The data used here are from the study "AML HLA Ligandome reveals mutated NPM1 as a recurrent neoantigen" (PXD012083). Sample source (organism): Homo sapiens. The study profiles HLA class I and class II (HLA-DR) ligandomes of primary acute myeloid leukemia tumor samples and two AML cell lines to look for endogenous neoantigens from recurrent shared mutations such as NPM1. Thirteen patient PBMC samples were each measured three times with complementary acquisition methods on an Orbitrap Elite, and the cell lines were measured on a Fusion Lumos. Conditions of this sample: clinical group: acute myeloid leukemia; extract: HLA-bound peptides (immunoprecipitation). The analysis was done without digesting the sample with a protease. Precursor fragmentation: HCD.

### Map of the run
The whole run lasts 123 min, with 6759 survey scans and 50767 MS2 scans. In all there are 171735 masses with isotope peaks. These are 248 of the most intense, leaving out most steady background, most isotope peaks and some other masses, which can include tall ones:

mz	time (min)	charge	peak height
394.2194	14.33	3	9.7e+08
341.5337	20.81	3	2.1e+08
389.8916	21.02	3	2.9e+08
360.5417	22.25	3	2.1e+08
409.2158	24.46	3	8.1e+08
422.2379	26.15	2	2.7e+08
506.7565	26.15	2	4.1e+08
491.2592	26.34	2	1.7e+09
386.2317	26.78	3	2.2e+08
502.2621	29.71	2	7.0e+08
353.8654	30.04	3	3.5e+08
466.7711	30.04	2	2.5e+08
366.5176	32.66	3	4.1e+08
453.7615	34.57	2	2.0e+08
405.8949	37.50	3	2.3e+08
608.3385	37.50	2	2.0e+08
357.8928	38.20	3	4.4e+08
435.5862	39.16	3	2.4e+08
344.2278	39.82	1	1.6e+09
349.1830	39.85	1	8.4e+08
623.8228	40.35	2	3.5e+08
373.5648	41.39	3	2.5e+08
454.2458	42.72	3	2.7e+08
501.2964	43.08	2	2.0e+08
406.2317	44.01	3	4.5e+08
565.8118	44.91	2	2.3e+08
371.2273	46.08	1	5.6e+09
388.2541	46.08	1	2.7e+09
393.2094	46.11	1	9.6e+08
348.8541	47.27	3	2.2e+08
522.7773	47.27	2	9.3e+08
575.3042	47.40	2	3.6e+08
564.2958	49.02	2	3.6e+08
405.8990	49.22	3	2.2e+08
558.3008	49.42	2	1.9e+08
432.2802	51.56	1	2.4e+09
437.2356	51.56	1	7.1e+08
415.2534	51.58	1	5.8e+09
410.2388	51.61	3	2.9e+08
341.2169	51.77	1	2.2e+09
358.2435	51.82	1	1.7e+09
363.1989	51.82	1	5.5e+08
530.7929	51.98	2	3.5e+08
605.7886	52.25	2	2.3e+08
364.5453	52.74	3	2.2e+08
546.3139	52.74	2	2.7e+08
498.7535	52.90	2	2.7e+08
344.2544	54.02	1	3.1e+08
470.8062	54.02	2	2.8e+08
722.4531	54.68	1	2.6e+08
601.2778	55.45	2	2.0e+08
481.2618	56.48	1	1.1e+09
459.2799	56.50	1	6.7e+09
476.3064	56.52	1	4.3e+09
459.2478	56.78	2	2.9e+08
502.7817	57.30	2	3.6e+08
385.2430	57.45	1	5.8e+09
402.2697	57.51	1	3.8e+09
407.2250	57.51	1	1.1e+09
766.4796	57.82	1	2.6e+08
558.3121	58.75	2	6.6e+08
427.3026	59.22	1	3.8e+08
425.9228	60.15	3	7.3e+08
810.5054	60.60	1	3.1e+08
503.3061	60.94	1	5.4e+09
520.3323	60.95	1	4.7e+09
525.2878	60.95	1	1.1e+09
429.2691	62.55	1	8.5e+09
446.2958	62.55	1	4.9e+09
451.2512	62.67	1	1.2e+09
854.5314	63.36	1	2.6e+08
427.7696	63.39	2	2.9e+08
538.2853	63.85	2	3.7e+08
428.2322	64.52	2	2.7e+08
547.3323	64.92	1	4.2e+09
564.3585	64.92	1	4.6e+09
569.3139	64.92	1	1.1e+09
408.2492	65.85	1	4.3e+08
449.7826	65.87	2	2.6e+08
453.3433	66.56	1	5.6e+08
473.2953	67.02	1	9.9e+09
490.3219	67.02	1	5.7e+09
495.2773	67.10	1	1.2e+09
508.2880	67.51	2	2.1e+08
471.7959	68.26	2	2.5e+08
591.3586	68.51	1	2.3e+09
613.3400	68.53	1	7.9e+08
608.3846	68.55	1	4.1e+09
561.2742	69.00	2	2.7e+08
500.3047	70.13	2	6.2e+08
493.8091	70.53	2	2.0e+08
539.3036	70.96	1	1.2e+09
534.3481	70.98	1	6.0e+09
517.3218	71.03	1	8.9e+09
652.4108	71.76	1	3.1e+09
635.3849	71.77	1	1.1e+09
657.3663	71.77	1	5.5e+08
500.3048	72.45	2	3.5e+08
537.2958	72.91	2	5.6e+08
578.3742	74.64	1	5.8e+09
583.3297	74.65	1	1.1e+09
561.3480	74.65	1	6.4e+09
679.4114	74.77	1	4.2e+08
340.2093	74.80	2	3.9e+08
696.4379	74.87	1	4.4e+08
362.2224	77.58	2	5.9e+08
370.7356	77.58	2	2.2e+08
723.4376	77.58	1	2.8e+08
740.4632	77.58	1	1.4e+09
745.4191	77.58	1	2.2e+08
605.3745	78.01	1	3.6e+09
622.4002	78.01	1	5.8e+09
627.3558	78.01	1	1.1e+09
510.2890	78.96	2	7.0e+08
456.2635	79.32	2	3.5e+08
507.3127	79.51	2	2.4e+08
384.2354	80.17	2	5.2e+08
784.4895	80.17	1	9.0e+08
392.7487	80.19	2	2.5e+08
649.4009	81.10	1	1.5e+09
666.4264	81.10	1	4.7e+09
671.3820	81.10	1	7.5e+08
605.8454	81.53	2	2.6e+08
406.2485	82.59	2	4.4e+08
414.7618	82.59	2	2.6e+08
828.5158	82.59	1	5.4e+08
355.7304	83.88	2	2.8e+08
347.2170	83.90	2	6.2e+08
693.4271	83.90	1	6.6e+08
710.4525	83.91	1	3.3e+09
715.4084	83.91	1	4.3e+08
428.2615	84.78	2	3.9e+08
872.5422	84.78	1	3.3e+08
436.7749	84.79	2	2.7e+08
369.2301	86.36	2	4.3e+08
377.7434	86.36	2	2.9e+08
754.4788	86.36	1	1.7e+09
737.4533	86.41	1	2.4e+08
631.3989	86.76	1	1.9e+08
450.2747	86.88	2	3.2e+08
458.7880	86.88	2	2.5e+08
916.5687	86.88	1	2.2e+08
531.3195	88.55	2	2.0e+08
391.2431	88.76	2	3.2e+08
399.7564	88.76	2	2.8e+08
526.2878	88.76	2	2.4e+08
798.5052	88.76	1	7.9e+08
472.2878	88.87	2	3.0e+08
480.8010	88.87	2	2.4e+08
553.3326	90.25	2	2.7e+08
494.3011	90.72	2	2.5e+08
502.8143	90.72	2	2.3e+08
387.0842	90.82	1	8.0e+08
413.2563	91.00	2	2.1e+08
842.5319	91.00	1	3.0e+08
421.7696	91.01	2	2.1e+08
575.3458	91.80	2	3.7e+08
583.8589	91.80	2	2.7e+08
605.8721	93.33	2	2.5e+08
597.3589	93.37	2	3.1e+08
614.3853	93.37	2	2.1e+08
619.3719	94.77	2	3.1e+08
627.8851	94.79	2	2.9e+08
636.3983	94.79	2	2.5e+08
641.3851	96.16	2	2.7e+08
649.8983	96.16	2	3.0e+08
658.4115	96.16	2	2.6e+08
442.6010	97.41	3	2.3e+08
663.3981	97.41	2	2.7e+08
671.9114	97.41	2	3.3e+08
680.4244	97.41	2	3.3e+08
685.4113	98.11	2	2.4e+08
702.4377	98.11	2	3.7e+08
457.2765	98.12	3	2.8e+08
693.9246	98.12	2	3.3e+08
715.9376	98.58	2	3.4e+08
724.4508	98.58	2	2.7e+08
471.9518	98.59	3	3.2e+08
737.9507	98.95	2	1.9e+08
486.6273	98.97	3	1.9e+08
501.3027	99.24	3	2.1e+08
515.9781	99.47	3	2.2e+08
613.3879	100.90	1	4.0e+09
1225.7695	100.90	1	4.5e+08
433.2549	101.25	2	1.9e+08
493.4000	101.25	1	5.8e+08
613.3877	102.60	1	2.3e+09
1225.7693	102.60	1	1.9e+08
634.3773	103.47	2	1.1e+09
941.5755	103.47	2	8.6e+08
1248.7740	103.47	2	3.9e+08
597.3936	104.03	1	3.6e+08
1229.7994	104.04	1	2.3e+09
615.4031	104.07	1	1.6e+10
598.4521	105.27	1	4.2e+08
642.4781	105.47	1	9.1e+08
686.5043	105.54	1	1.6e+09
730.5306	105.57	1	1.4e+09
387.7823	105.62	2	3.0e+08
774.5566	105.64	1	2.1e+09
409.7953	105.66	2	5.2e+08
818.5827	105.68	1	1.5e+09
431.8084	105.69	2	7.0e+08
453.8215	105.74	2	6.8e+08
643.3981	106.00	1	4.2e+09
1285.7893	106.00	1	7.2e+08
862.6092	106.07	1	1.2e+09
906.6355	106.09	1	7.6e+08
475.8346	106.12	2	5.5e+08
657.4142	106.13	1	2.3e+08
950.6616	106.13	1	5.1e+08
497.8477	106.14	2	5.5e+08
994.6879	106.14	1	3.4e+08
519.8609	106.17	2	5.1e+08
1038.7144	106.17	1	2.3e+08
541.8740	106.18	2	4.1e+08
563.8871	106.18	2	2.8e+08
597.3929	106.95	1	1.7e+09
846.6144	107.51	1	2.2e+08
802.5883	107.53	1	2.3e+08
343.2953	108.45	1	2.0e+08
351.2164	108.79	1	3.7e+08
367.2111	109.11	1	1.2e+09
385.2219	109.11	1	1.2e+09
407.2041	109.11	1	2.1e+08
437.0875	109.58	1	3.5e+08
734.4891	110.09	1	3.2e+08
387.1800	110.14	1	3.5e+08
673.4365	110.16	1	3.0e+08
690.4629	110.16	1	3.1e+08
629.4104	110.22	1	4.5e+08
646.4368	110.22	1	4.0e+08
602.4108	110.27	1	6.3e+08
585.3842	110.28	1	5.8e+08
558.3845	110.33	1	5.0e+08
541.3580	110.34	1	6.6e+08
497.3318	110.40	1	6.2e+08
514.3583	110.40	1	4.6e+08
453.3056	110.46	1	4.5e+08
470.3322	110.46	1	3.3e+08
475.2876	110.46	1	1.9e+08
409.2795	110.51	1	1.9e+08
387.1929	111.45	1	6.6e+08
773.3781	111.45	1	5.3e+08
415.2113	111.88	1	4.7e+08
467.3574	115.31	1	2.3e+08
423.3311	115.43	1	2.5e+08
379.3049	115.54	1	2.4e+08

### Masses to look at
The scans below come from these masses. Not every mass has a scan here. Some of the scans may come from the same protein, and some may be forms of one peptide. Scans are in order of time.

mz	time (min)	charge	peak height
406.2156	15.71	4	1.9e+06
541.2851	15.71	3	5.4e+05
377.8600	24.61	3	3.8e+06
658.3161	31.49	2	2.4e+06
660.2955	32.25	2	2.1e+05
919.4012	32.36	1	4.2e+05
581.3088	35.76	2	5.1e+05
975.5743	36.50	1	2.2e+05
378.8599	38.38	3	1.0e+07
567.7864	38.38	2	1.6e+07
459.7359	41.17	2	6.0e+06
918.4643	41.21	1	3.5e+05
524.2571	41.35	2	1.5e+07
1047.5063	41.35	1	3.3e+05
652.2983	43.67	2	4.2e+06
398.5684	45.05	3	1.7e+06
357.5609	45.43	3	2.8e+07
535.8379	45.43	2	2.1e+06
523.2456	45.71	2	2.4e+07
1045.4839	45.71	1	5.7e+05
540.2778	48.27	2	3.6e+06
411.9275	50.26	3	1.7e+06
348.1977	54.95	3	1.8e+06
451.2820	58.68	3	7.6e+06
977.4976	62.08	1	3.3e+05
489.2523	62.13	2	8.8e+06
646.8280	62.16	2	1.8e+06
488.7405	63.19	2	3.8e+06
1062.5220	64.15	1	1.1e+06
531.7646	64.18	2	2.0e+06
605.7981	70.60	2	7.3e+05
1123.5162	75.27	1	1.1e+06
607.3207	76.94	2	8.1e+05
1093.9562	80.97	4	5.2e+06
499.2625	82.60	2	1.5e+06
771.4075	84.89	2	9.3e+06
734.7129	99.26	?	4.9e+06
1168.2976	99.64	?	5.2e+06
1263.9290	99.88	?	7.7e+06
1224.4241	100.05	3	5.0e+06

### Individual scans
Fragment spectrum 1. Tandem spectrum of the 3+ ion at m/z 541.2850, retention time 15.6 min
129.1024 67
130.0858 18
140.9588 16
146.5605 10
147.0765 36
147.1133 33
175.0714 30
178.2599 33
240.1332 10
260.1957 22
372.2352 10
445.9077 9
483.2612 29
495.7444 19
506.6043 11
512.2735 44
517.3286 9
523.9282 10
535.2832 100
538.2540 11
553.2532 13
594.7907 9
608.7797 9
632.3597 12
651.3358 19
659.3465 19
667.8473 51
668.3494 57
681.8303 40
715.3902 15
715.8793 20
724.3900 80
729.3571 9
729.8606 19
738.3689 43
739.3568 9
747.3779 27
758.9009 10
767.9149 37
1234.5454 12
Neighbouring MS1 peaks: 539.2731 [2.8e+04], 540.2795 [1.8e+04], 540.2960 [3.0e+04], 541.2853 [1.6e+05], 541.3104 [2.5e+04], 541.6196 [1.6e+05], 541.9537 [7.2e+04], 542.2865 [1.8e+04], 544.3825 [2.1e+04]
Matches:
* SSISRKSEDDEKLK	0.99
Labelled peaks: y1-H2O (129.1024); y1-NH3 (130.0858); a2 (147.0765); y1 (147.1133); b2 (175.0714); y2 (260.1957); int(SRK) (372.2352); y12+++ (483.2612); b9++ (495.7444); y13+++ (512.2735); y4 (517.3286); precursor-H2O+++ (535.2832); b10++ (553.2532); b11-H2O++ (608.7797); y5 (632.3597); y11-NH3++ (659.3465); y11++ (667.8473); y11++ iso1 (668.3494); b12++ (681.8303); y12-H2O++ (715.3902); y12-NH3++ (715.8793); y12++ (724.3900); b13-H2O++ (729.3571); b13-NH3++ (729.8606); b13++ (738.3689); y6 (747.3779); y13-H2O++ (758.9009); y13++ (767.9149); b11 (1234.5454)

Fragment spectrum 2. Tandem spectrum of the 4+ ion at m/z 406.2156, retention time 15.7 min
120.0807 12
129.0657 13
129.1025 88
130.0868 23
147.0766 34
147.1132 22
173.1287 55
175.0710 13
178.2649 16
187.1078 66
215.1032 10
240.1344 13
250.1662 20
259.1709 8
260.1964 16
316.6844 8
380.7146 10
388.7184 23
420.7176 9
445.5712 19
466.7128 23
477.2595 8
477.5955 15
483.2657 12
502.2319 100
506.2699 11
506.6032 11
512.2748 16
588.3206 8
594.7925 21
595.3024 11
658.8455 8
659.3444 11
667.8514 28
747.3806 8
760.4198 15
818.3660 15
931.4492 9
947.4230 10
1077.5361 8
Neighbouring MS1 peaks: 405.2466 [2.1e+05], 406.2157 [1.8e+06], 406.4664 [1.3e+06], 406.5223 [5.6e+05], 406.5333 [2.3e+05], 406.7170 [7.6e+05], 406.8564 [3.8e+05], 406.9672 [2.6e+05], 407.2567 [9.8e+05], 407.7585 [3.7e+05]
The same neutral mass as scan 1, in a different charge state and at about the same time. The peaks in common include scan 1's b2, y1, y2, y6, y11++, y12+++ and y13+++.
Matches:
* SSISRKSEDDEKLK	0.99
Labelled peaks: y1-H2O (129.1025); y1-NH3 (130.0868); a2 (147.0766); y1 (147.1132); b2 (175.0710); y4-H2O++ (250.1662); y4++ (259.1709); y2 (260.1964); y5++ (316.6844); y11+++ (445.5712); y12+++ (483.2657); y13+++ (512.2748); y11-H2O++ (658.8455); y11-NH3++ (659.3444); y11++ (667.8514); y6 (747.3806)

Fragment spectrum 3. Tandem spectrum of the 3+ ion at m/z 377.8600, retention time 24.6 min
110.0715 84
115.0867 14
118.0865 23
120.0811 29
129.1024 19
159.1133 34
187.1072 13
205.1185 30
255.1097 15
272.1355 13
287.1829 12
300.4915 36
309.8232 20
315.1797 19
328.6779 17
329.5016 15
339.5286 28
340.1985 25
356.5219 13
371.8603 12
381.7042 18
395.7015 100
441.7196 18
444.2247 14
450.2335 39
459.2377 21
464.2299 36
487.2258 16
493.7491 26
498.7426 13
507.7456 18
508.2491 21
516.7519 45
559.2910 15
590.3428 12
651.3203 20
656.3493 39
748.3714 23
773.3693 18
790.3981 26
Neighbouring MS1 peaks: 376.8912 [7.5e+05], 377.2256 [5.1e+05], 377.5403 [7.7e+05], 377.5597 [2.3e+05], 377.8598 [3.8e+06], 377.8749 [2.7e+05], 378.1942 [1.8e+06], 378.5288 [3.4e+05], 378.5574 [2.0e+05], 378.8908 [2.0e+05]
Matches:
* DRNTFRHSV	0.99
Labelled peaks: imm. H (110.0715); y1 (118.0865); imm. F (120.0811); y2-H2O (187.1072); y2 (205.1185); b2-NH3 (255.1097); b2 (272.1355); precursor-H2O+++ (371.8603); b6++ (395.7015); b7++ (464.2299); b4 (487.2258); b8-H2O++ (498.7426); b8++ (507.7456); b8++ iso1 (508.2491); b6-NH3 (773.3693); b6 (790.3981)

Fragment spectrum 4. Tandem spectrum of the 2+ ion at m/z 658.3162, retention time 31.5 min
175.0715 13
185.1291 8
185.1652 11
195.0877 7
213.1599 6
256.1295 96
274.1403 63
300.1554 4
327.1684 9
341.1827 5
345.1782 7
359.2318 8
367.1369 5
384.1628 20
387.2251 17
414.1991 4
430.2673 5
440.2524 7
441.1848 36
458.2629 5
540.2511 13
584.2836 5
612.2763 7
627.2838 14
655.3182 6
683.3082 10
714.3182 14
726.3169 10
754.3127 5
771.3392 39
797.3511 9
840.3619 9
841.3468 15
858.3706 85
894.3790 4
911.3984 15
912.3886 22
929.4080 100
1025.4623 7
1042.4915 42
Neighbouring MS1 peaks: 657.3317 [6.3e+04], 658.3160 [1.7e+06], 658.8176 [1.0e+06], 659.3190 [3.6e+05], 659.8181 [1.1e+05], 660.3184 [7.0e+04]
Matches:
* SSVIASGSSVGHNN	0.99
Labelled peaks: b2 (175.0715); int(IA) (185.1291); int(VI-CO) (185.1652); int(GH) (195.0877); int(VI) (213.1599); b3-H2O (256.1295); b3 (274.1403); a4 (359.2318); y3-NH3 (367.1369); y3 (384.1628); b4 (387.2251); a5 (430.2673); b5-H2O (440.2524); y4 (441.1848); b5 (458.2629); y5 (540.2511); y6 (627.2838); y7 (714.3182); y8-NH3 (754.3127); y8 (771.3392); y9-H2O (840.3619); y9-NH3 (841.3468); y9 (858.3706); y10-H2O (911.3984); y10-NH3 (912.3886); y10 (929.4080); y11-NH3 (1025.4623); y11 (1042.4915)

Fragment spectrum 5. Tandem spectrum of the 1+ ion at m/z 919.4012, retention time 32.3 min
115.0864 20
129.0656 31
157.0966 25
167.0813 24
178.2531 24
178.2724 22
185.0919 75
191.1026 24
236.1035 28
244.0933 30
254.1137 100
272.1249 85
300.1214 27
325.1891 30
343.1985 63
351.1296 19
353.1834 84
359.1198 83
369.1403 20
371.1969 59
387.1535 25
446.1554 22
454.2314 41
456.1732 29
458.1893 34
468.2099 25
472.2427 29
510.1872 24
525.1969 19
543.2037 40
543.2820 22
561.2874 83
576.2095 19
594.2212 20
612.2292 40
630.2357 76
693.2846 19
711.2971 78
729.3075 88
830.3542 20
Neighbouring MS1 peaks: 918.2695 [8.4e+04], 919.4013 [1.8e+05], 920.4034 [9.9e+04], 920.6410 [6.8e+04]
Matches:
* GADDPSSVTA	0.99
Labelled peaks: b2 (129.0656); int(PS-CO) (157.0966); int(PS-H2O) (167.0813); int(PS) (185.0919); y2 (191.1026); b3 (244.0933); int(PSS-H2O) (254.1137); int(PSS) (272.1249); int(DPS) (300.1214); b4 (359.1198); int(DPSS) (387.1535); b5 (456.1732); int(PSSVT) (472.2427); b6-H2O (525.1969); b6 (543.2037); y6-H2O (543.2820); y6 (561.2874); b7-H2O (612.2292); b7 (630.2357); b8-H2O (711.2971); b8 (729.3075); b9 (830.3542)

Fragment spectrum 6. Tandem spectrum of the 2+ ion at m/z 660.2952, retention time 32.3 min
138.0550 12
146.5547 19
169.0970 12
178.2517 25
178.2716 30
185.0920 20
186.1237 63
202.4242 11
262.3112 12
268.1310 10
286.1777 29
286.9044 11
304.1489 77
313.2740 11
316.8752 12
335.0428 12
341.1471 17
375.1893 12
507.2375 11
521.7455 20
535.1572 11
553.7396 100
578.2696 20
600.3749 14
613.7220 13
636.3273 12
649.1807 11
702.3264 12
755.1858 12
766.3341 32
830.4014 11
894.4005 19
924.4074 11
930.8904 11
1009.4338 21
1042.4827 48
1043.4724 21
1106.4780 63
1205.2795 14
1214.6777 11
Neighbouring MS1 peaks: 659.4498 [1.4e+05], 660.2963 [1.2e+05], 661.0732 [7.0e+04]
Matches:
* NVPDQGMAGM[Oxidation]QR	0.99
Labelled peaks: a2 (186.1237); int(PDQ) (341.1471); y4 (507.2375); y10-CH4SO++ (521.7455); y10++ (553.7396); y5 (578.2696); y7 (766.3341); y8-CH4SO (830.4014); y8 (894.4005); y9 (1009.4338); y10-CH4SO (1042.4827); y10 (1106.4780)

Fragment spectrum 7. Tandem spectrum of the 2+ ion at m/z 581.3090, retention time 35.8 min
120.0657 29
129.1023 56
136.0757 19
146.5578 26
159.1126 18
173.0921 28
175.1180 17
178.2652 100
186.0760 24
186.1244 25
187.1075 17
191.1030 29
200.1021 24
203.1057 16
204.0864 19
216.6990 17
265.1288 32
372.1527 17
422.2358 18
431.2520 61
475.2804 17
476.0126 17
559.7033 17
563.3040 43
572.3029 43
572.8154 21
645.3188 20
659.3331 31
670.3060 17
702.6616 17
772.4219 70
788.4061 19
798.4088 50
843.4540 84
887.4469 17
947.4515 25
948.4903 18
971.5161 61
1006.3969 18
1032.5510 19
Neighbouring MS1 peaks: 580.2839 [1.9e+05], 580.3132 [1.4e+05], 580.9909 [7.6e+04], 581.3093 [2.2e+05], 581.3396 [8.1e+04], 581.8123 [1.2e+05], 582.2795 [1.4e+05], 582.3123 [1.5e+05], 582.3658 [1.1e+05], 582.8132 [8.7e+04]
Matches:
* KVTQDSLAQAT	0.99
Labelled peaks: y1 (120.0657); y2-H2O (173.0921); y2 (191.1030); b8++ (422.2358); b5 (572.3029); b6 (659.3331); b7 (772.4219); b8 (843.4540); b9 (971.5161)

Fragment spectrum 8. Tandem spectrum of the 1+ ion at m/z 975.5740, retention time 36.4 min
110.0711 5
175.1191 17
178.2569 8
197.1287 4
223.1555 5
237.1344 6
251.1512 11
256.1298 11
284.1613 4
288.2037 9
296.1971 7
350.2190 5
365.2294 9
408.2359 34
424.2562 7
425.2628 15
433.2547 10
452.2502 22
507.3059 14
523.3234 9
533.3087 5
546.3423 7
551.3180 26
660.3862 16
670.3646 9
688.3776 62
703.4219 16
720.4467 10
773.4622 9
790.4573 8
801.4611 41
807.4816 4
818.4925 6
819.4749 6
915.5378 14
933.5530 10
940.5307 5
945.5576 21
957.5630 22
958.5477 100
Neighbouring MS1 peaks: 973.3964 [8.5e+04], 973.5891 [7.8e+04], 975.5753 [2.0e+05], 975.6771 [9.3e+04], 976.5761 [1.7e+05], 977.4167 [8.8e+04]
Matches:
* PASPVVHIR	0.99
Labelled peaks: imm. H (110.0711); y1 (175.1191); int(PV) (197.1287); int(HI-CO) (223.1555); int(VH) (237.1344); int(HI) (251.1512); b3 (256.1298); int(SPV) (284.1613); y2 (288.2037); int(PVV) (296.1971); int(VHI) (350.2190); a5 (424.2562); y3 (425.2628); int(PVVH) (433.2547); b5 (452.2502); y4-NH3 (507.3059); a6 (523.3234); b6-H2O (533.3087); int(PVVHI) (546.3423); b6 (551.3180); a7 (660.3862); b7-H2O (670.3646); b7 (688.3776); y6-NH3 (703.4219); y6 (720.4467); a8 (773.4622); y7-NH3 (790.4573); b8 (801.4611); y7 (807.4816); precursor-H2O (957.5630); precursor-NH3 (958.5477)

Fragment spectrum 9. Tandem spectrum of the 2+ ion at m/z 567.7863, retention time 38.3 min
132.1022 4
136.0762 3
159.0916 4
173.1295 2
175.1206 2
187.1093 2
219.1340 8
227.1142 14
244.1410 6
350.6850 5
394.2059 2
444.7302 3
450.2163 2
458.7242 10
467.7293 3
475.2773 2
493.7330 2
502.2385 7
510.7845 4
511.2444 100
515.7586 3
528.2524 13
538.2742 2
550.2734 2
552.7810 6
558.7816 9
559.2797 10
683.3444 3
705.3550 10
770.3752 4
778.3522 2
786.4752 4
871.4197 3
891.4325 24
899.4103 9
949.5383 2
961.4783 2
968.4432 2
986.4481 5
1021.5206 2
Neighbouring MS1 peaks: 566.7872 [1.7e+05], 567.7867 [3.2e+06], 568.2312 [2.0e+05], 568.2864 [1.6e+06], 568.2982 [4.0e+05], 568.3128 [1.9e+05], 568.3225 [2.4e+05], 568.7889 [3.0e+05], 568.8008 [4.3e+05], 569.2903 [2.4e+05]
Matches:
* SRWGGRSESI	0.99
Labelled peaks: y1 (132.1022); imm. W (159.0916); y2 (219.1340); b2-NH3 (227.1142); b2 (244.1410); b6++ (350.6850); b7++ (394.2059); b8-NH3++ (450.2163); b8++ (458.7242); b9++ (502.2385); y9-NH3++ (515.7586); precursor-H2O++ (558.7816); precursor-NH3++ (559.2797); b6-NH3 (683.3444); y7 (705.3550); b7-NH3 (770.3752); y8 (891.4325); b8-NH3 (899.4103); b9-NH3 (986.4481)

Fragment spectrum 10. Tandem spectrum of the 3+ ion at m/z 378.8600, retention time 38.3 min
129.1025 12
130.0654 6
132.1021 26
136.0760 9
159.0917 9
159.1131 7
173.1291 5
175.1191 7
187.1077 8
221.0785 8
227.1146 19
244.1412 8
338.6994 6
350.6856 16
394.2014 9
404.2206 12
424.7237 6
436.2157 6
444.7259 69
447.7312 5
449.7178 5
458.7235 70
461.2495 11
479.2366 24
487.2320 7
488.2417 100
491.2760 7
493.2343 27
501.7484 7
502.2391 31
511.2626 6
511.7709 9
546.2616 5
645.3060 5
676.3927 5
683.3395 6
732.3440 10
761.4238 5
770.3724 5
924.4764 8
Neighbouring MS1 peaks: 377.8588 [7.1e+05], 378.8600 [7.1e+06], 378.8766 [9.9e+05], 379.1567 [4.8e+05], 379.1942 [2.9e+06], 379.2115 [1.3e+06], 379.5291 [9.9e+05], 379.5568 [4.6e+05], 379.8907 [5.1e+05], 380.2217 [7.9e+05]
The same neutral mass as scan 9, in a different charge state and at about the same time. The peaks in common include scan 9's b2, b6++, b7++, b8++, b9++ and y1.
Matches:
* SRWGGRSESI	0.99
Labelled peaks: y1 (132.1021); imm. W (159.0917); b2-NH3 (227.1146); b2 (244.1412); b6++ (350.6856); b7++ (394.2014); b8-H2O++ (449.7178); b8++ (458.7235); b9-H2O++ (493.2343); b9++ (502.2391); b6-NH3 (683.3395); b7-NH3 (770.3724)

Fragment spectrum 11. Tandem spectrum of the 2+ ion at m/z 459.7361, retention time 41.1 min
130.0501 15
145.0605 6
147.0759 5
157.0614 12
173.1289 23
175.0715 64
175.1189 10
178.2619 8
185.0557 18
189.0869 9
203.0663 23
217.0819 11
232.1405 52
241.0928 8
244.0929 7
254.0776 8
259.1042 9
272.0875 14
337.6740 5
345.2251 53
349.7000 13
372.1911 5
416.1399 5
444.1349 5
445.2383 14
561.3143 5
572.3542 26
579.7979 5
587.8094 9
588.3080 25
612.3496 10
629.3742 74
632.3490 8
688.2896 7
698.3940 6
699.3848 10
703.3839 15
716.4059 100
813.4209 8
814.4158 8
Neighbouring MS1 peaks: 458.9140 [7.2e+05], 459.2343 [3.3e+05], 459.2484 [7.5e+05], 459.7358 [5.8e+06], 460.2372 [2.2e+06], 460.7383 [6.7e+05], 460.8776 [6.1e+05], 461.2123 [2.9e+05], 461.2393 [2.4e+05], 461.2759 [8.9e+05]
Matches:
* DSSGNLLGR	0.99
Labelled peaks: int(SG) (145.0605); a2 (175.0715); y1 (175.1189); b2-H2O (185.0557); b2 (203.0663); y2 (232.1405); int(SGN-H2O) (241.0928); int(SGN) (259.1042); b3-H2O (272.0875); y3 (345.2251); y7-H2O++ (349.7000); int(SGNL) (372.1911); b5-NH3 (444.1349); y5 (572.3542); y6-NH3 (612.3496); y6 (629.3742); y7-H2O (698.3940); y7-NH3 (699.3848); y7 (716.4059)

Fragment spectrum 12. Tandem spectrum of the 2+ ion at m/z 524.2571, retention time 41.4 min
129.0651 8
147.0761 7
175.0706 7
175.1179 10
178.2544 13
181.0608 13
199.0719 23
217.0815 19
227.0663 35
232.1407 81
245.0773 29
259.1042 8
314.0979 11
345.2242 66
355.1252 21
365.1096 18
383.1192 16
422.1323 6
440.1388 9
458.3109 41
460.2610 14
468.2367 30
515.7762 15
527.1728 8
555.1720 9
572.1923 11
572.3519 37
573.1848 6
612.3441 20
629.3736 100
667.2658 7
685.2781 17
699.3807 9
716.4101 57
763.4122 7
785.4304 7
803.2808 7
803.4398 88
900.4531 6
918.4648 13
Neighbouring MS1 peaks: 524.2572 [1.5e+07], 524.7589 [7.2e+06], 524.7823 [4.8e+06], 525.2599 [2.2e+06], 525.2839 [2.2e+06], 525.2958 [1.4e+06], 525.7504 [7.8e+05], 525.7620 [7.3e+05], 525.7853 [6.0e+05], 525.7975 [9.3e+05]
Compared with scan 11, this peptide measures about 129.04 Da heavier. Recurring here: scan 11's y1, y2, y3, y5, y6 and y7.
Matches:
* EDSSGNLLGR	0.99
Labelled peaks: int(SS-CO) (147.0761); int(SS) (175.0706); y1 (175.1179); a2 (217.0815); b2-H2O (227.0663); y2 (232.1407); b2 (245.0773); int(SGN) (259.1042); b3-H2O (314.0979); y3 (345.2242); y4 (458.3109); b6-H2O (572.1923); y5 (572.3519); b6-NH3 (573.1848); y6-NH3 (612.3441); y6 (629.3736); b7-H2O (685.2781); y7-NH3 (699.3807); y7 (716.4101); y8-H2O (785.4304); y8 (803.4398); y9-H2O (900.4531); y9 (918.4648)

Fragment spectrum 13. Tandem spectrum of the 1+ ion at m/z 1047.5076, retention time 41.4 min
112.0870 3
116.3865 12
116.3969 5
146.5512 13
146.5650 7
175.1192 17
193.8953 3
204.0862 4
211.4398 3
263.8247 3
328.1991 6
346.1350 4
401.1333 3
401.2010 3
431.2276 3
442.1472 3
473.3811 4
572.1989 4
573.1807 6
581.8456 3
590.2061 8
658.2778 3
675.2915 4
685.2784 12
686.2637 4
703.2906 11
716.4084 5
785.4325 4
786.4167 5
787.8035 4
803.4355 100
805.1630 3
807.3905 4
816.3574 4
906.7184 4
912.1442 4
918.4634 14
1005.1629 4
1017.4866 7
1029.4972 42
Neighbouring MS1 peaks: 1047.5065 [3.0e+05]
Same neutral mass as scan 12, at another charge and at about the same time. Recurring here: scan 12's y1, y7, y8 and y9.
Matches:
* EDSSGNLLGR	0.99
Labelled peaks: imm. R-NH3 (112.0870); y1 (175.1192); int(SSGN) (346.1350); b6-H2O (572.1989); b6-NH3 (573.1807); b6 (590.2061); a7 (675.2915); b7-H2O (685.2784); b7-NH3 (686.2637); b7 (703.2906); y7 (716.4084); y8-H2O (785.4325); y8-NH3 (786.4167); y8 (803.4355); y9 (918.4634); precursor-H2O (1029.4972)

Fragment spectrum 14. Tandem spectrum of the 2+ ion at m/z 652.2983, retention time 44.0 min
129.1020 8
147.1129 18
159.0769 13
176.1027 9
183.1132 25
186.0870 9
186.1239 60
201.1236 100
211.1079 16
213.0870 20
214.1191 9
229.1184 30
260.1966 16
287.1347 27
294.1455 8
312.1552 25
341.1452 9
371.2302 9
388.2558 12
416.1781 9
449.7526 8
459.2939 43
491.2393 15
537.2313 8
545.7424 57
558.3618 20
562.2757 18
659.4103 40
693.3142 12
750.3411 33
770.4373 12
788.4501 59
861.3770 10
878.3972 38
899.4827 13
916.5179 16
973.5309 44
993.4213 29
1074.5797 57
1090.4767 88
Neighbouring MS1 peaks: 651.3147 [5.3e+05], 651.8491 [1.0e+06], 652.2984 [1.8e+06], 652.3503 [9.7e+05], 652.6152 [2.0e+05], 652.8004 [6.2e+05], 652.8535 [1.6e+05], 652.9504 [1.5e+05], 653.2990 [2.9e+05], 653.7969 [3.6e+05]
Compared with scan 6, this peptide measures about 15.99 Da lighter. Moved by the same mass: that scan's y4 to 491.2393, y5 to 562.2757, y7 to 750.3411, y8 to 878.3972, y9 to 993.4213.
Matches:
* NVPDQGMAGMQR	0.99
Labelled peaks: a2 (186.1239); b2 (214.1191); b3-NH3 (294.1455); int(VPD) (312.1552); int(PDQ) (341.1452); y4 (491.2393); b5-NH3 (537.2313); y10++ (545.7424); y5 (562.2757); y6 (693.3142); y7 (750.3411); y8-NH3 (861.3770); y8 (878.3972); y9 (993.4213); y10 (1090.4767)

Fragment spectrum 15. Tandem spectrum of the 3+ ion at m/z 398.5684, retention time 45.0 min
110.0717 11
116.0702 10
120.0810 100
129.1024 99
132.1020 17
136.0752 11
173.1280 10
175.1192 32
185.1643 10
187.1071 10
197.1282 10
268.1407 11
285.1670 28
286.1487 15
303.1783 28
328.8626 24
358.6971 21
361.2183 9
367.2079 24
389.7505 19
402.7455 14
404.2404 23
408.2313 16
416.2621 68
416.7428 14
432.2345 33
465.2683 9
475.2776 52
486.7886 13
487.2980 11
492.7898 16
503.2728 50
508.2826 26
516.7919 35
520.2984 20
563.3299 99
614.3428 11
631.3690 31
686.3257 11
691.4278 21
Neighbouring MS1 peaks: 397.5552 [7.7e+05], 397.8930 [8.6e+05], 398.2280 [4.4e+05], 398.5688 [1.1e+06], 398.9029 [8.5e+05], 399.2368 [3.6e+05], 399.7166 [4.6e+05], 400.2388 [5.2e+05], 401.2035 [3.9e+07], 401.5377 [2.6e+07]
Matches:
* RQFAKFLQR	0.99
Labelled peaks: imm. F (120.0810); y1 (175.1192); b2-NH3 (268.1407); b2 (285.1670); y2-NH3 (286.1487); y2 (303.1783); a3 (404.2404); y3 (416.2621); b3 (432.2345); a4 (475.2776); b4 (503.2728); y4 (563.3299); b5-NH3 (614.3428); b5 (631.3690); y5 (691.4278)

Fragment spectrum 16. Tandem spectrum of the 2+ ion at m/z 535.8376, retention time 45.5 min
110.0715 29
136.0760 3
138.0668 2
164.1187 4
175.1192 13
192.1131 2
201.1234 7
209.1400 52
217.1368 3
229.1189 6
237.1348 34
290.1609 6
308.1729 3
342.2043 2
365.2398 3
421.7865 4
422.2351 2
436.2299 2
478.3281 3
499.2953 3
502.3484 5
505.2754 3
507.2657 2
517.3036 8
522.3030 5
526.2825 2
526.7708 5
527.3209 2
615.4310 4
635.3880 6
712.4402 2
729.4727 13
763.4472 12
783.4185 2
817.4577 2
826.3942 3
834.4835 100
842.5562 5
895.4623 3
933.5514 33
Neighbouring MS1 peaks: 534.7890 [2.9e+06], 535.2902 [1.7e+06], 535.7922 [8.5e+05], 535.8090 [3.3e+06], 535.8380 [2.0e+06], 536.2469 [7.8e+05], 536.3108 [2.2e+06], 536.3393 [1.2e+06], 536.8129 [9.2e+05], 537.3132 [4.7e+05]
Matches:
* DLINLAKKR	0.99
Labelled peaks: y1 (175.1192); a2 (201.1234); b2 (229.1189); b3 (342.2043); y6++ (365.2398); y7++ (421.7865); y8++ (478.3281); y4 (502.3484); precursor-NH3++ (527.3209); y5 (615.4310); y6-NH3 (712.4402); y6 (729.4727); y7 (842.5562)
Probable co-eluting peptide: HVAQIYAIR, charge 2, m/z 535.81; its peaks: b2 (237.1348); b3 (308.1729); b4 (436.2299); y4 (522.3030); y5 (635.3880); y6 (763.4472); b7 (783.4185); y7 (834.4835); y8 (933.5514)

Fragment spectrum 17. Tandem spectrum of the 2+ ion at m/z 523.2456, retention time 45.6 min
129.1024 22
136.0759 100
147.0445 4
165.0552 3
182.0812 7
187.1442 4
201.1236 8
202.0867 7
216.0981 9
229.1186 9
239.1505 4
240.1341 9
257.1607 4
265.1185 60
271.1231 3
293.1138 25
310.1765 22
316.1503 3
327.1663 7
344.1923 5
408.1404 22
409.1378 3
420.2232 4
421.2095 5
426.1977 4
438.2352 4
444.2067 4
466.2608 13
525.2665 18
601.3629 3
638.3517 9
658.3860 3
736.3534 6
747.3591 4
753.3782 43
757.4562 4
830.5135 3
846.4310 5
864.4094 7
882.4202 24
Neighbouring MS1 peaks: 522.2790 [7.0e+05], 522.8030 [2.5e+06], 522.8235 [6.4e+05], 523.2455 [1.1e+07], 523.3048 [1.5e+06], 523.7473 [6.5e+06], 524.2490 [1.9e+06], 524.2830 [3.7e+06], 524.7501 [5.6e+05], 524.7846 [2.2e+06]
Matches:
* YEDLSQKY	0.99
Labelled peaks: imm. Y (136.0759); y1 (182.0812); int(LS) (201.1236); int(SQ) (216.0981); int(DL) (229.1186); int(QK) (257.1607); a2 (265.1185); b2 (293.1138); y2 (310.1765); int(DLS) (316.1503); int(SQK) (344.1923); b3 (408.1404); y3-H2O (420.2232); y3-NH3 (421.2095); y3 (438.2352); int(DLSQ) (444.2067); y4 (525.2665); y5 (638.3517); y6-NH3 (736.3534); y6 (753.3782); b7 (864.4094); y7 (882.4202)

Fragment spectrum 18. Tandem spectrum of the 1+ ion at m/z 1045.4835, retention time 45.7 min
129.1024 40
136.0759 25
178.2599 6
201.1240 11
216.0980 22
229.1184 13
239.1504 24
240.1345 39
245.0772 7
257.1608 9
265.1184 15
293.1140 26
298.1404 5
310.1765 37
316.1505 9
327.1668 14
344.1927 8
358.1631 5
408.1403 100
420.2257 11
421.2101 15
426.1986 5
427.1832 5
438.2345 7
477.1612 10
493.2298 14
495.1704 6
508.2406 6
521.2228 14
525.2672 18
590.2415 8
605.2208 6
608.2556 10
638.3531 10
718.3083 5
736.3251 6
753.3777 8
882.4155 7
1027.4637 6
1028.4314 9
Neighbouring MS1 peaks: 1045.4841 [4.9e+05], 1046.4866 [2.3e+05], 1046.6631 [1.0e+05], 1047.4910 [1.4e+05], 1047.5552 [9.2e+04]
The same neutral mass as scan 17, at another charge and at about the same time. Shared peaks include scan 17's b2, b3, y2, y3, y4, y5, y6 and y7.
Matches:
* YEDLSQKY	0.99
Labelled peaks: imm. Y (136.0759); int(LS) (201.1240); int(SQ) (216.0980); int(DL) (229.1184); int(ED) (245.0772); int(QK) (257.1608); a2 (265.1184); b2 (293.1140); int(DLS-H2O) (298.1404); y2 (310.1765); int(DLS) (316.1505); int(SQK) (344.1927); int(EDL) (358.1631); b3 (408.1403); y3-H2O (420.2257); y3 (438.2345); a4 (493.2298); y4-NH3 (508.2406); b4 (521.2228); y4 (525.2672); b5-H2O (590.2415); b5 (608.2556); y5 (638.3531); b6-H2O (718.3083); y6 (753.3777); y7 (882.4155); precursor-H2O (1027.4637)

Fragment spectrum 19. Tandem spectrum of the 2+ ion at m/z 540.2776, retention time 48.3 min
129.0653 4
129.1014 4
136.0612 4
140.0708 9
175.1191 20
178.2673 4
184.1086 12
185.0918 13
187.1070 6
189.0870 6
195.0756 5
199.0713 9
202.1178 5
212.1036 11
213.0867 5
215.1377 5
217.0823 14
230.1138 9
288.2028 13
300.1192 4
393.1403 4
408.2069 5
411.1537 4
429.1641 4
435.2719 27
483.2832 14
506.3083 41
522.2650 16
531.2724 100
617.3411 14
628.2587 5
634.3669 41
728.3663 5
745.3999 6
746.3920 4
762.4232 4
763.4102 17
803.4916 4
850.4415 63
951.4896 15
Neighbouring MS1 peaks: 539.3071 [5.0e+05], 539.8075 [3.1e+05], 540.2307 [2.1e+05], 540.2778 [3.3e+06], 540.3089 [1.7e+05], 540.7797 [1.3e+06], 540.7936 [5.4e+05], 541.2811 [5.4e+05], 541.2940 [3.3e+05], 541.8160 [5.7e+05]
Matches:
* QTSEQAFLR	0.99
Labelled peaks: y1 (175.1191); int(TS) (189.0870); int(SE-H2O) (199.0713); a2 (202.1178); b2-H2O (212.1036); b2-NH3 (213.0867); int(SE) (217.0823); b2 (230.1138); y2 (288.2028); b3-NH3 (300.1192); b4-NH3 (429.1641); y3 (435.2719); y4 (506.3083); precursor-H2O++ (531.2724); y5-NH3 (617.3411); b6-NH3 (628.2587); y5 (634.3669); y6-H2O (745.3999); y6 (763.4102); y7 (850.4415); y8 (951.4896)

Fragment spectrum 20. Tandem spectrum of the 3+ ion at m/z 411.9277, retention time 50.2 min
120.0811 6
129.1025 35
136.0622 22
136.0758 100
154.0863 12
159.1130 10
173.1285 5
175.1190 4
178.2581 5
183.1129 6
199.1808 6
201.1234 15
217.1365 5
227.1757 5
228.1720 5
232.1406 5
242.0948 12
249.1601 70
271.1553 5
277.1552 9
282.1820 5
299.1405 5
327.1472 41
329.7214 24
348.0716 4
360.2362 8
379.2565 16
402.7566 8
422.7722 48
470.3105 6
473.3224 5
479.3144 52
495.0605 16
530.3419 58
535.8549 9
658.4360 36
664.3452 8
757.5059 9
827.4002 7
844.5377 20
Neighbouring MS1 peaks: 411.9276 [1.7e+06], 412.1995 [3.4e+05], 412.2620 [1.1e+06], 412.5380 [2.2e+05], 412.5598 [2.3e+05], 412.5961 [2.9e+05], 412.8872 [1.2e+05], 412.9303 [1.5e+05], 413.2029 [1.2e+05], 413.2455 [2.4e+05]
Matches:
* YIISVKGIKGR	0.99
Labelled peaks: imm. Y (136.0758); int(IS-CO) (173.1285); y1 (175.1190); int(IS-H2O) (183.1129); int(II-CO) (199.1808); int(IS) (201.1234); int(II) (227.1757); int(VK) (228.1720); y2 (232.1406); a2 (249.1601); b2 (277.1552); y8+++ (282.1820); y6++ (329.7214); y3 (360.2362); y7++ (379.2565); y8++ (422.7722); y9-H2O++ (470.3105); y4 (473.3224); y9++ (479.3144); y5 (530.3419); y10++ (535.8549); y6 (658.4360); y7 (757.5059); y8 (844.5377)

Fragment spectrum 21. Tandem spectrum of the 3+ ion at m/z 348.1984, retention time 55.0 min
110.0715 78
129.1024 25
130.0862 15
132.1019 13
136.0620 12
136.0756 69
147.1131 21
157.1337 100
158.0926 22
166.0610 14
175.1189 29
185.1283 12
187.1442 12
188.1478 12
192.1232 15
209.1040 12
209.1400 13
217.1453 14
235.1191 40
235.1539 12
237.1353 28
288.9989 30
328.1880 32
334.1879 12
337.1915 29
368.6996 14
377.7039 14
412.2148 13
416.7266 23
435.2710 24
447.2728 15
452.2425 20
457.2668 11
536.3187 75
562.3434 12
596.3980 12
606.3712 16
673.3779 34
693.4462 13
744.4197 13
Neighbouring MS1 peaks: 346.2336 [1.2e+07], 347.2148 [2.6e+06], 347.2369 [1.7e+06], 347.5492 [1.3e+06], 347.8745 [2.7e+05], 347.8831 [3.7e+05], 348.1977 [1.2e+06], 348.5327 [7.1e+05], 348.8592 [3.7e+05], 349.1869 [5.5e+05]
Matches:
* ALNAHTFLR	0.99
Labelled peaks: imm. H (110.0715); a2 (157.1337); y1-NH3 (158.0926); y1 (175.1189); b2 (185.1283); int(AH) (209.1040); y5-H2O++ (328.1880); y5++ (337.1915); y3 (435.2710); y4 (536.3187); y5 (673.3779); y6 (744.4197)

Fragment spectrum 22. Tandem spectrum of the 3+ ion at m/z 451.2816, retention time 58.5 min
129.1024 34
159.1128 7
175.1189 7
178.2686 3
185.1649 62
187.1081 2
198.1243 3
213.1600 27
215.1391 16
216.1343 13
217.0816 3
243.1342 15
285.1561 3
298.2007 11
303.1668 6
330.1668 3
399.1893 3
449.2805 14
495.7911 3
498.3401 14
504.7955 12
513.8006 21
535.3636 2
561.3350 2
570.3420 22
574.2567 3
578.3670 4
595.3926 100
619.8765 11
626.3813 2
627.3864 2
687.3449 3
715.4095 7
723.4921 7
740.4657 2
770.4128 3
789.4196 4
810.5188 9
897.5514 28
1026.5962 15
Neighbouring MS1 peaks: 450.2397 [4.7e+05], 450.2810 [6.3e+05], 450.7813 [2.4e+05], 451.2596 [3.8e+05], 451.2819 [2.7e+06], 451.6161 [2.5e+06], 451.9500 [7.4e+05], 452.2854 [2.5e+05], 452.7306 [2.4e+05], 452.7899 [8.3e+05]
Matches: no confident match

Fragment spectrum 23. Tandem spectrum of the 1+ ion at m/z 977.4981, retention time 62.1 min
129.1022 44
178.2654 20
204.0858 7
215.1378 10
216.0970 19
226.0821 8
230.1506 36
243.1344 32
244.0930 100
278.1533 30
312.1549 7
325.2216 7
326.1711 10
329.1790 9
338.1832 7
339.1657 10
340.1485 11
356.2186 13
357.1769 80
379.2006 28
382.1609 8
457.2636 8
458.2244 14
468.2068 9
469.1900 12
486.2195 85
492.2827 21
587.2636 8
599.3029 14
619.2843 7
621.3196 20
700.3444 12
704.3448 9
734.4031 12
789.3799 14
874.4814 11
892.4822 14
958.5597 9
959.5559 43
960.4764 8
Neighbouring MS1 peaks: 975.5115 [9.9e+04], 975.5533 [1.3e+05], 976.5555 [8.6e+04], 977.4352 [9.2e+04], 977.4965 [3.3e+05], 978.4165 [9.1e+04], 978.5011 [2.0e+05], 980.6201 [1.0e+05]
Matches:
* NELELTKM	0.99
Labelled peaks: int(LT) (215.1378); a2 (216.0970); int(TK) (230.1506); int(EL) (243.1344); b2 (244.0930); y2 (278.1533); a3 (329.1790); int(LEL) (356.2186); b3 (357.1769); y3 (379.2006); int(LELT) (457.2636); a4 (458.2244); b4-H2O (468.2068); b4-NH3 (469.1900); b4 (486.2195); y4 (492.2827); b5 (599.3029); b6 (700.3444); y6 (734.4031); precursor-NH3 (960.4764)

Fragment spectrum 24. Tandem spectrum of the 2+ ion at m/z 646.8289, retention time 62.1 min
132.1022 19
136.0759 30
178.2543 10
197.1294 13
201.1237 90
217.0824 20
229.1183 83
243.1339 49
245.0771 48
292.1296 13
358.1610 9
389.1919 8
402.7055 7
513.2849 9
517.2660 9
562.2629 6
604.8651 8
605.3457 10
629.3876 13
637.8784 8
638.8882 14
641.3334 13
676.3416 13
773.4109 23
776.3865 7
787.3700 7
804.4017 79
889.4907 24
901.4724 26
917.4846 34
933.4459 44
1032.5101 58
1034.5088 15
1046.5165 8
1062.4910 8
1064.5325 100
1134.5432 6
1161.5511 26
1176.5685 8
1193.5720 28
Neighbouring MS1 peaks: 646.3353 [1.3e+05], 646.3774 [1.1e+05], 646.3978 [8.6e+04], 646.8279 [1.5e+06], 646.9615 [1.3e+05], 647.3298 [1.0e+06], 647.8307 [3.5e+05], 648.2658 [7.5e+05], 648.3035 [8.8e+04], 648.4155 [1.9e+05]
Matches:
* VEYQRQIDEL	0.99
Labelled peaks: y1 (132.1022); imm. Y (136.0759); a2 (201.1237); int(DE-CO) (217.0824); b2 (229.1183); y2-H2O (243.1339); int(DE) (245.0771); int(YQ) (292.1296); y3-H2O (358.1610); b6++ (402.7055); b5 (676.3416); y6 (773.4109); b6-NH3 (787.3700); b6 (804.4017); a7 (889.4907); y7 (901.4724); b7 (917.4846); b8 (1032.5101); y8-H2O (1046.5165); y8 (1064.5325); b9 (1161.5511); y9 (1193.5720)

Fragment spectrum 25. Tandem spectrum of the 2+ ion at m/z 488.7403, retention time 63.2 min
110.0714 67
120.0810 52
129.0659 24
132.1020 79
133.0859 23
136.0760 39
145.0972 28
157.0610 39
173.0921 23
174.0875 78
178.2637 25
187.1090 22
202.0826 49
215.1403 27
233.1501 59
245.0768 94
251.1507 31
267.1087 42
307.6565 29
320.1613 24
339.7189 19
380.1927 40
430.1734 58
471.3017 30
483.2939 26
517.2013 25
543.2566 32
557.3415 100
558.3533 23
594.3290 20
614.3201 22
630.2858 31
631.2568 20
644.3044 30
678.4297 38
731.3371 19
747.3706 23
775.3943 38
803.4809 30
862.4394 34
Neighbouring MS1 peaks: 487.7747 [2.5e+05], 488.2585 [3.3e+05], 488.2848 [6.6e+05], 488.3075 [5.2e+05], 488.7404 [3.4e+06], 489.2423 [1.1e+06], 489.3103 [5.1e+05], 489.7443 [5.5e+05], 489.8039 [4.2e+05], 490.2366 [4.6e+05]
Matches:
* NSYEHLTL	0.99
Labelled peaks: imm. H (110.0714); y1 (132.1020); imm. Y (136.0760); a2 (174.0875); b2 (202.0826); y2-H2O (215.1403); y2 (233.1501); int(EHL) (380.1927); int(YEH) (430.1734); y4 (483.2939); int(SYEH) (517.2013); int(YEHL) (543.2566); y5-H2O (594.3290); y6 (775.3943); y7 (862.4394)

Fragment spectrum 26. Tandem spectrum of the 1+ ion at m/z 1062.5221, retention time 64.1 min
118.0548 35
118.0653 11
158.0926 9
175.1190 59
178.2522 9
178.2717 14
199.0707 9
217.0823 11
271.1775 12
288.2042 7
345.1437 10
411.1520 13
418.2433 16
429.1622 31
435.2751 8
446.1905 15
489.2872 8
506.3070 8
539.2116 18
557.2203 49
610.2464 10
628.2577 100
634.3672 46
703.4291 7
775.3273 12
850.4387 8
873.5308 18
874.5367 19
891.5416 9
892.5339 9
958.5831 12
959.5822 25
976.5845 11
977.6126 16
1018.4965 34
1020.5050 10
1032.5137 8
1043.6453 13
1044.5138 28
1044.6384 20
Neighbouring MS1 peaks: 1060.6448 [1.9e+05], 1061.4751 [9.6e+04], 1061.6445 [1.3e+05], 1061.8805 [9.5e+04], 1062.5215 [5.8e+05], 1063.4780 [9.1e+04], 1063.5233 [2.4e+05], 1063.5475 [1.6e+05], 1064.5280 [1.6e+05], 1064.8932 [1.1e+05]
Compared with scan 19, the neutral mass is about 17.03 Da lighter. Recurring here: that scan's y1, y2, y3, y4, y5 and y7.
Matches:
* [Gln->pyro-Glu]-QTSEQAFLR	0.99
Labelled peaks: y1 (175.1190); int(SE-H2O) (199.0707); int(SE) (217.0823); y2 (288.2042); int(SEQ) (345.1437); b4-H2O (411.1520); b4 (429.1622); y3 (435.2751); int(TSEQ) (446.1905); y4-NH3 (489.2872); y4 (506.3070); b5-H2O (539.2116); b5 (557.2203); b6-H2O (610.2464); b6 (628.2577); y5 (634.3672); b7 (775.3273); y7 (850.4387); precursor-H2O (1044.5138)

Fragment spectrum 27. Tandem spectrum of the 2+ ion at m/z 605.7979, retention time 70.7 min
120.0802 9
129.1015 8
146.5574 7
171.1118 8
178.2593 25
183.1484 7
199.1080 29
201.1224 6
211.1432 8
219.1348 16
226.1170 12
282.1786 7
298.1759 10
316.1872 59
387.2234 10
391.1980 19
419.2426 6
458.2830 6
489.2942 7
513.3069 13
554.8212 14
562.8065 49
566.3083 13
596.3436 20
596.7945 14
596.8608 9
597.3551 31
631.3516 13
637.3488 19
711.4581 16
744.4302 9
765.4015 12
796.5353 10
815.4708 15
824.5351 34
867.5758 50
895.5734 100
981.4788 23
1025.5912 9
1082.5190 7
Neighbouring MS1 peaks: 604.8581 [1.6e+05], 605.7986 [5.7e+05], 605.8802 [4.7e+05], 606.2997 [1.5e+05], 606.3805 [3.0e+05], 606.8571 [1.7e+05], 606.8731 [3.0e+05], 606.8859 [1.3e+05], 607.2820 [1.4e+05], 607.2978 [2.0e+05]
Relative to scan 19, the neutral mass is about 131.04 Da heavier. Shifted by that mass: scan 19's y2 to 419.2426 (y3 here), y3 to 566.3083 (y4 here), y4 to 637.3488 (y5 here), y5 to 765.4015 (y6 here), y7 to 981.4788 (y8 here).
Matches:
* QTSEQAFLRM	0.90
Labelled peaks: imm. F (120.0802); y3 (419.2426); y4 (566.3083); precursor-H2O++ (596.7945); y5 (637.3488); y6 (765.4015); y8 (981.4788); y9 (1082.5190)

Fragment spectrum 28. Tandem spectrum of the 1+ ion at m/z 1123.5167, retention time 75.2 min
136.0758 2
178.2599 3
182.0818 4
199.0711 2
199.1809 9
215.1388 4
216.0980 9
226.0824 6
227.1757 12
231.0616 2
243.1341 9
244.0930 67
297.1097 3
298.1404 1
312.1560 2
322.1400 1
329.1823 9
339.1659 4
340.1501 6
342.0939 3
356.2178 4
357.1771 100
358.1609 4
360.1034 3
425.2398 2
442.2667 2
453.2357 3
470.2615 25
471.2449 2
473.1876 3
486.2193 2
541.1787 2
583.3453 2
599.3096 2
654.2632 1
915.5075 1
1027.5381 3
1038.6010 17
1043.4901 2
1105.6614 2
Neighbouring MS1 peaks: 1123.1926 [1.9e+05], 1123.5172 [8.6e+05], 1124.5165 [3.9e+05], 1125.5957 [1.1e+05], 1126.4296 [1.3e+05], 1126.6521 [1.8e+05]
Matches:
* NEIIIEDDY	0.99
Labelled peaks: imm. Y (136.0758); y1 (182.0818); int(II-CO) (199.1809); int(EI-CO) (215.1388); a2 (216.0980); int(II) (227.1757); int(DD) (231.0616); int(EI) (243.1341); b2 (244.0930); y2 (297.1097); a3 (329.1823); int(IED-H2O) (340.1501); int(EDD-H2O) (342.0939); int(EII) (356.2178); b3 (357.1771); int(IED) (358.1609); int(EDD) (360.1034); a4 (442.2667); b4-NH3 (453.2357); b4 (470.2615); int(IIED) (471.2449); int(IEDD) (473.1876); y4 (541.1787); b5 (583.3453); y5 (654.2632)

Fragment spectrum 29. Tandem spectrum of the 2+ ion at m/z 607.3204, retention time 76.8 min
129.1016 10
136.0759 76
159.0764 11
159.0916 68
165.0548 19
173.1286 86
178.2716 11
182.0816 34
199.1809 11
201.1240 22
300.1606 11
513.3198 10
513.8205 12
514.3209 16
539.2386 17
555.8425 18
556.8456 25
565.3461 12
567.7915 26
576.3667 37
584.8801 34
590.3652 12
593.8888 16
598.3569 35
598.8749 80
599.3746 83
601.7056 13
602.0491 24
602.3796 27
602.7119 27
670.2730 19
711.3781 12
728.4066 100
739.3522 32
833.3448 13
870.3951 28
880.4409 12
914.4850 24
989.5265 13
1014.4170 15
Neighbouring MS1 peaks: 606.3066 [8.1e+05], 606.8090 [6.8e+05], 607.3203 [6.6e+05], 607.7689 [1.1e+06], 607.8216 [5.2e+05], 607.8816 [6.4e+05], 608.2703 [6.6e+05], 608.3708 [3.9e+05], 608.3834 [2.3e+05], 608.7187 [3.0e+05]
Matches: no reliable match

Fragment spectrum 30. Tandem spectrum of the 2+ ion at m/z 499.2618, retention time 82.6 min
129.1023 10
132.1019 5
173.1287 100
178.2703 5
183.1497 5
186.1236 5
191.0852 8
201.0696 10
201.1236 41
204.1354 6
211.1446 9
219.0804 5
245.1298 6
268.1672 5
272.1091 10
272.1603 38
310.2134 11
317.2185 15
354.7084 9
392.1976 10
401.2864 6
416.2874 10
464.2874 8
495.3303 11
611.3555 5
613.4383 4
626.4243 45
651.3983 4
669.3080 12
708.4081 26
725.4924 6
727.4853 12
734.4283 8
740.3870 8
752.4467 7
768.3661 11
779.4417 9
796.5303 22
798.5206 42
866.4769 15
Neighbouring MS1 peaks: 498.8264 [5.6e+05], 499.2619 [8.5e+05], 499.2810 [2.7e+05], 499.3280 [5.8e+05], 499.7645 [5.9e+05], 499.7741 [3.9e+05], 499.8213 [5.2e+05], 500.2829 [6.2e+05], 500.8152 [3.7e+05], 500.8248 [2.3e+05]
Matches:
* MSAPFFLGK	0.99
Labelled peaks: y1-H2O (129.1023); y2-H2O (186.1236); a2 (191.0852); b2-H2O (201.0696); y2 (204.1354); b2 (219.0804); b3-H2O (272.1091); y3 (317.2185); y6++ (354.7084); int(PFF) (392.1976); y4 (464.2874); y5 (611.3555); y6 (708.4081); y7 (779.4417); y8 (866.4769)
Probable co-eluting peptide: TVAVPLVGKL, charge 2, m/z 498.83; its peaks: y1 (132.1019); b2 (201.1236); b3 (272.1603); y4 (416.2874); y6 (626.4243); y7 (725.4924); y8 (796.5303)

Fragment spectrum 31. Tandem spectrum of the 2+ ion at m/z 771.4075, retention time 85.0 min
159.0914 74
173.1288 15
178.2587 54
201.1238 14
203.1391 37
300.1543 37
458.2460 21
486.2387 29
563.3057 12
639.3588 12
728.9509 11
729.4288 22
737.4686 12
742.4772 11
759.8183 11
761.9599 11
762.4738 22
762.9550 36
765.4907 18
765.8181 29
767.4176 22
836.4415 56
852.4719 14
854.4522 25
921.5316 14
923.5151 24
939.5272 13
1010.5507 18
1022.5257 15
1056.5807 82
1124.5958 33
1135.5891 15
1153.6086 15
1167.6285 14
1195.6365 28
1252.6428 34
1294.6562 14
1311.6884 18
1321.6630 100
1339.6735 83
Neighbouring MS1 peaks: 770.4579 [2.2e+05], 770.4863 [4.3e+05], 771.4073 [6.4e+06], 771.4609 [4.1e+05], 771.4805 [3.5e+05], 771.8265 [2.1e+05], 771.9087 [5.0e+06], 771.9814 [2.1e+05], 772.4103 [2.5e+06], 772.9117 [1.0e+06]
Matches:
* ADLWPRIASNAGSIA	0.99
Labelled peaks: imm. W (159.0914); int(SI-CO) (173.1288); int(SI) (201.1238); y2 (203.1391); b3 (300.1543); b4 (486.2387); int(PRIASN) (639.3588); b7 (852.4719); b8 (923.5151); b9 (1010.5507); y11 (1056.5807); b10 (1124.5958); a11 (1167.6285); b11 (1195.6365); b12 (1252.6428); a13 (1311.6884); b13-H2O (1321.6630); b13 (1339.6735)

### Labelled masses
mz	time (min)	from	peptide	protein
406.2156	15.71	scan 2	SSISRKSEDDEKLK	SARNP
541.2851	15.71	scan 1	SSISRKSEDDEKLK	SARNP
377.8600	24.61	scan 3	DRNTFRHSV	TP53
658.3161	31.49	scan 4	SSVIASGSSVGHNN	CARM1
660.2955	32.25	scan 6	NVPDQGMAGM[Oxidation]QR	MYO1F
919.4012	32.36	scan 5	GADDPSSVTA	ABCB10
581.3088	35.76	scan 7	KVTQDSLAQAT	ABCB10
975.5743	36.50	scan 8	PASPVVHIR	HNRNPL
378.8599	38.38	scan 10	SRWGGRSESI	MYO1F
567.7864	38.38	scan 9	SRWGGRSESI	MYO1F
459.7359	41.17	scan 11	DSSGNLLGR	TP53
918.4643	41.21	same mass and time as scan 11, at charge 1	DSSGNLLGR	TP53
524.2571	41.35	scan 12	EDSSGNLLGR	TP53
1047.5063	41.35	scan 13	EDSSGNLLGR	TP53
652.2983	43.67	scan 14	NVPDQGMAGMQR	MYO1F
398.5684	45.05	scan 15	RQFAKFLQR	MYO1F
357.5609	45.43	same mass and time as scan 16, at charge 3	DLINLAKKR	FBL
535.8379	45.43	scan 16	DLINLAKKR	FBL
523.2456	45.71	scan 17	YEDLSQKY	CENPF
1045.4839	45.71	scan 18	YEDLSQKY	CENPF
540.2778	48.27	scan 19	QTSEQAFLR	MYO1F
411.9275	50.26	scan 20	YIISVKGIKGR	RPL23
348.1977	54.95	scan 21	ALNAHTFLR	FBL (or a close relative)
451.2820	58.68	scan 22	not assigned	-
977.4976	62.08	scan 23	NELELTKM	CENPF
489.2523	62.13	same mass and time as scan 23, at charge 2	NELELTKM	CENPF
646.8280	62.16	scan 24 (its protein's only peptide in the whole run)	VEYQRQIDEL	CHMP6 (rests on one peptide)
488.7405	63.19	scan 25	NSYEHLTL	CENPF
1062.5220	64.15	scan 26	[Gln->pyro-Glu]-QTSEQAFLR	MYO1F
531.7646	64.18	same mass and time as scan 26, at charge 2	[Gln->pyro-Glu]-QTSEQAFLR	MYO1F
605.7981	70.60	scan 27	QTSEQAFLRM	MYO1F
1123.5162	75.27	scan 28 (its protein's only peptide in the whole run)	NEIIIEDDY	INTU (rests on one peptide)
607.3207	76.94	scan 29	not assigned	-
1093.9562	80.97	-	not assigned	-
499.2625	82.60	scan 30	MSAPFFLGK	ABCB10
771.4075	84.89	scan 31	ADLWPRIASNAGSIA	RPL23
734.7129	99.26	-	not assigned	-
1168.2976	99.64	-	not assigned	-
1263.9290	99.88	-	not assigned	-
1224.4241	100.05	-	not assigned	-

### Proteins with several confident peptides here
- Scans 3, 11, 12 and 13: 3 peptides of Cellular tumor antigen p53 (TP53, P04637). These scans cover residues 208-216 and 258-267 of its 393 residues.
- Scans 5, 7 and 30: 3 peptides of ATP-binding cassette sub-family B member 10, mitochondrial (ABCB10, Q9NRK6). These scans cover residues 186-194, 341-351 and 591-600 of its 738 residues.
- Scans 6, 9, 10, 14, 15, 19, 26 and 27: 5 peptides of Unconventional myosin-If (MYO1F, O00160). These scans cover residues 328-337, 533-542, 625-633 and 1009-1020 of its 1098 residues.
- Scans 16 and 21: 2 peptides of rRNA 2'-O-methyltransferase fibrillarin (FBL, P22087). These scans cover residues 199-207 and 247-255 of its 321 residues. 1 of the peptides could also come from a close relative.
- Scans 17, 18, 23 and 25: 3 peptides of Centromere protein F (CENPF, P49454). These scans cover residues 1036-1043, 1388-1395 and 2595-2602 of its 3114 residues.
- Scans 20 and 31: 2 peptides of Large ribosomal subunit protein uL14 (RPL23, P62829). These scans cover residues 38-48 and 126-140 of its 140 residues.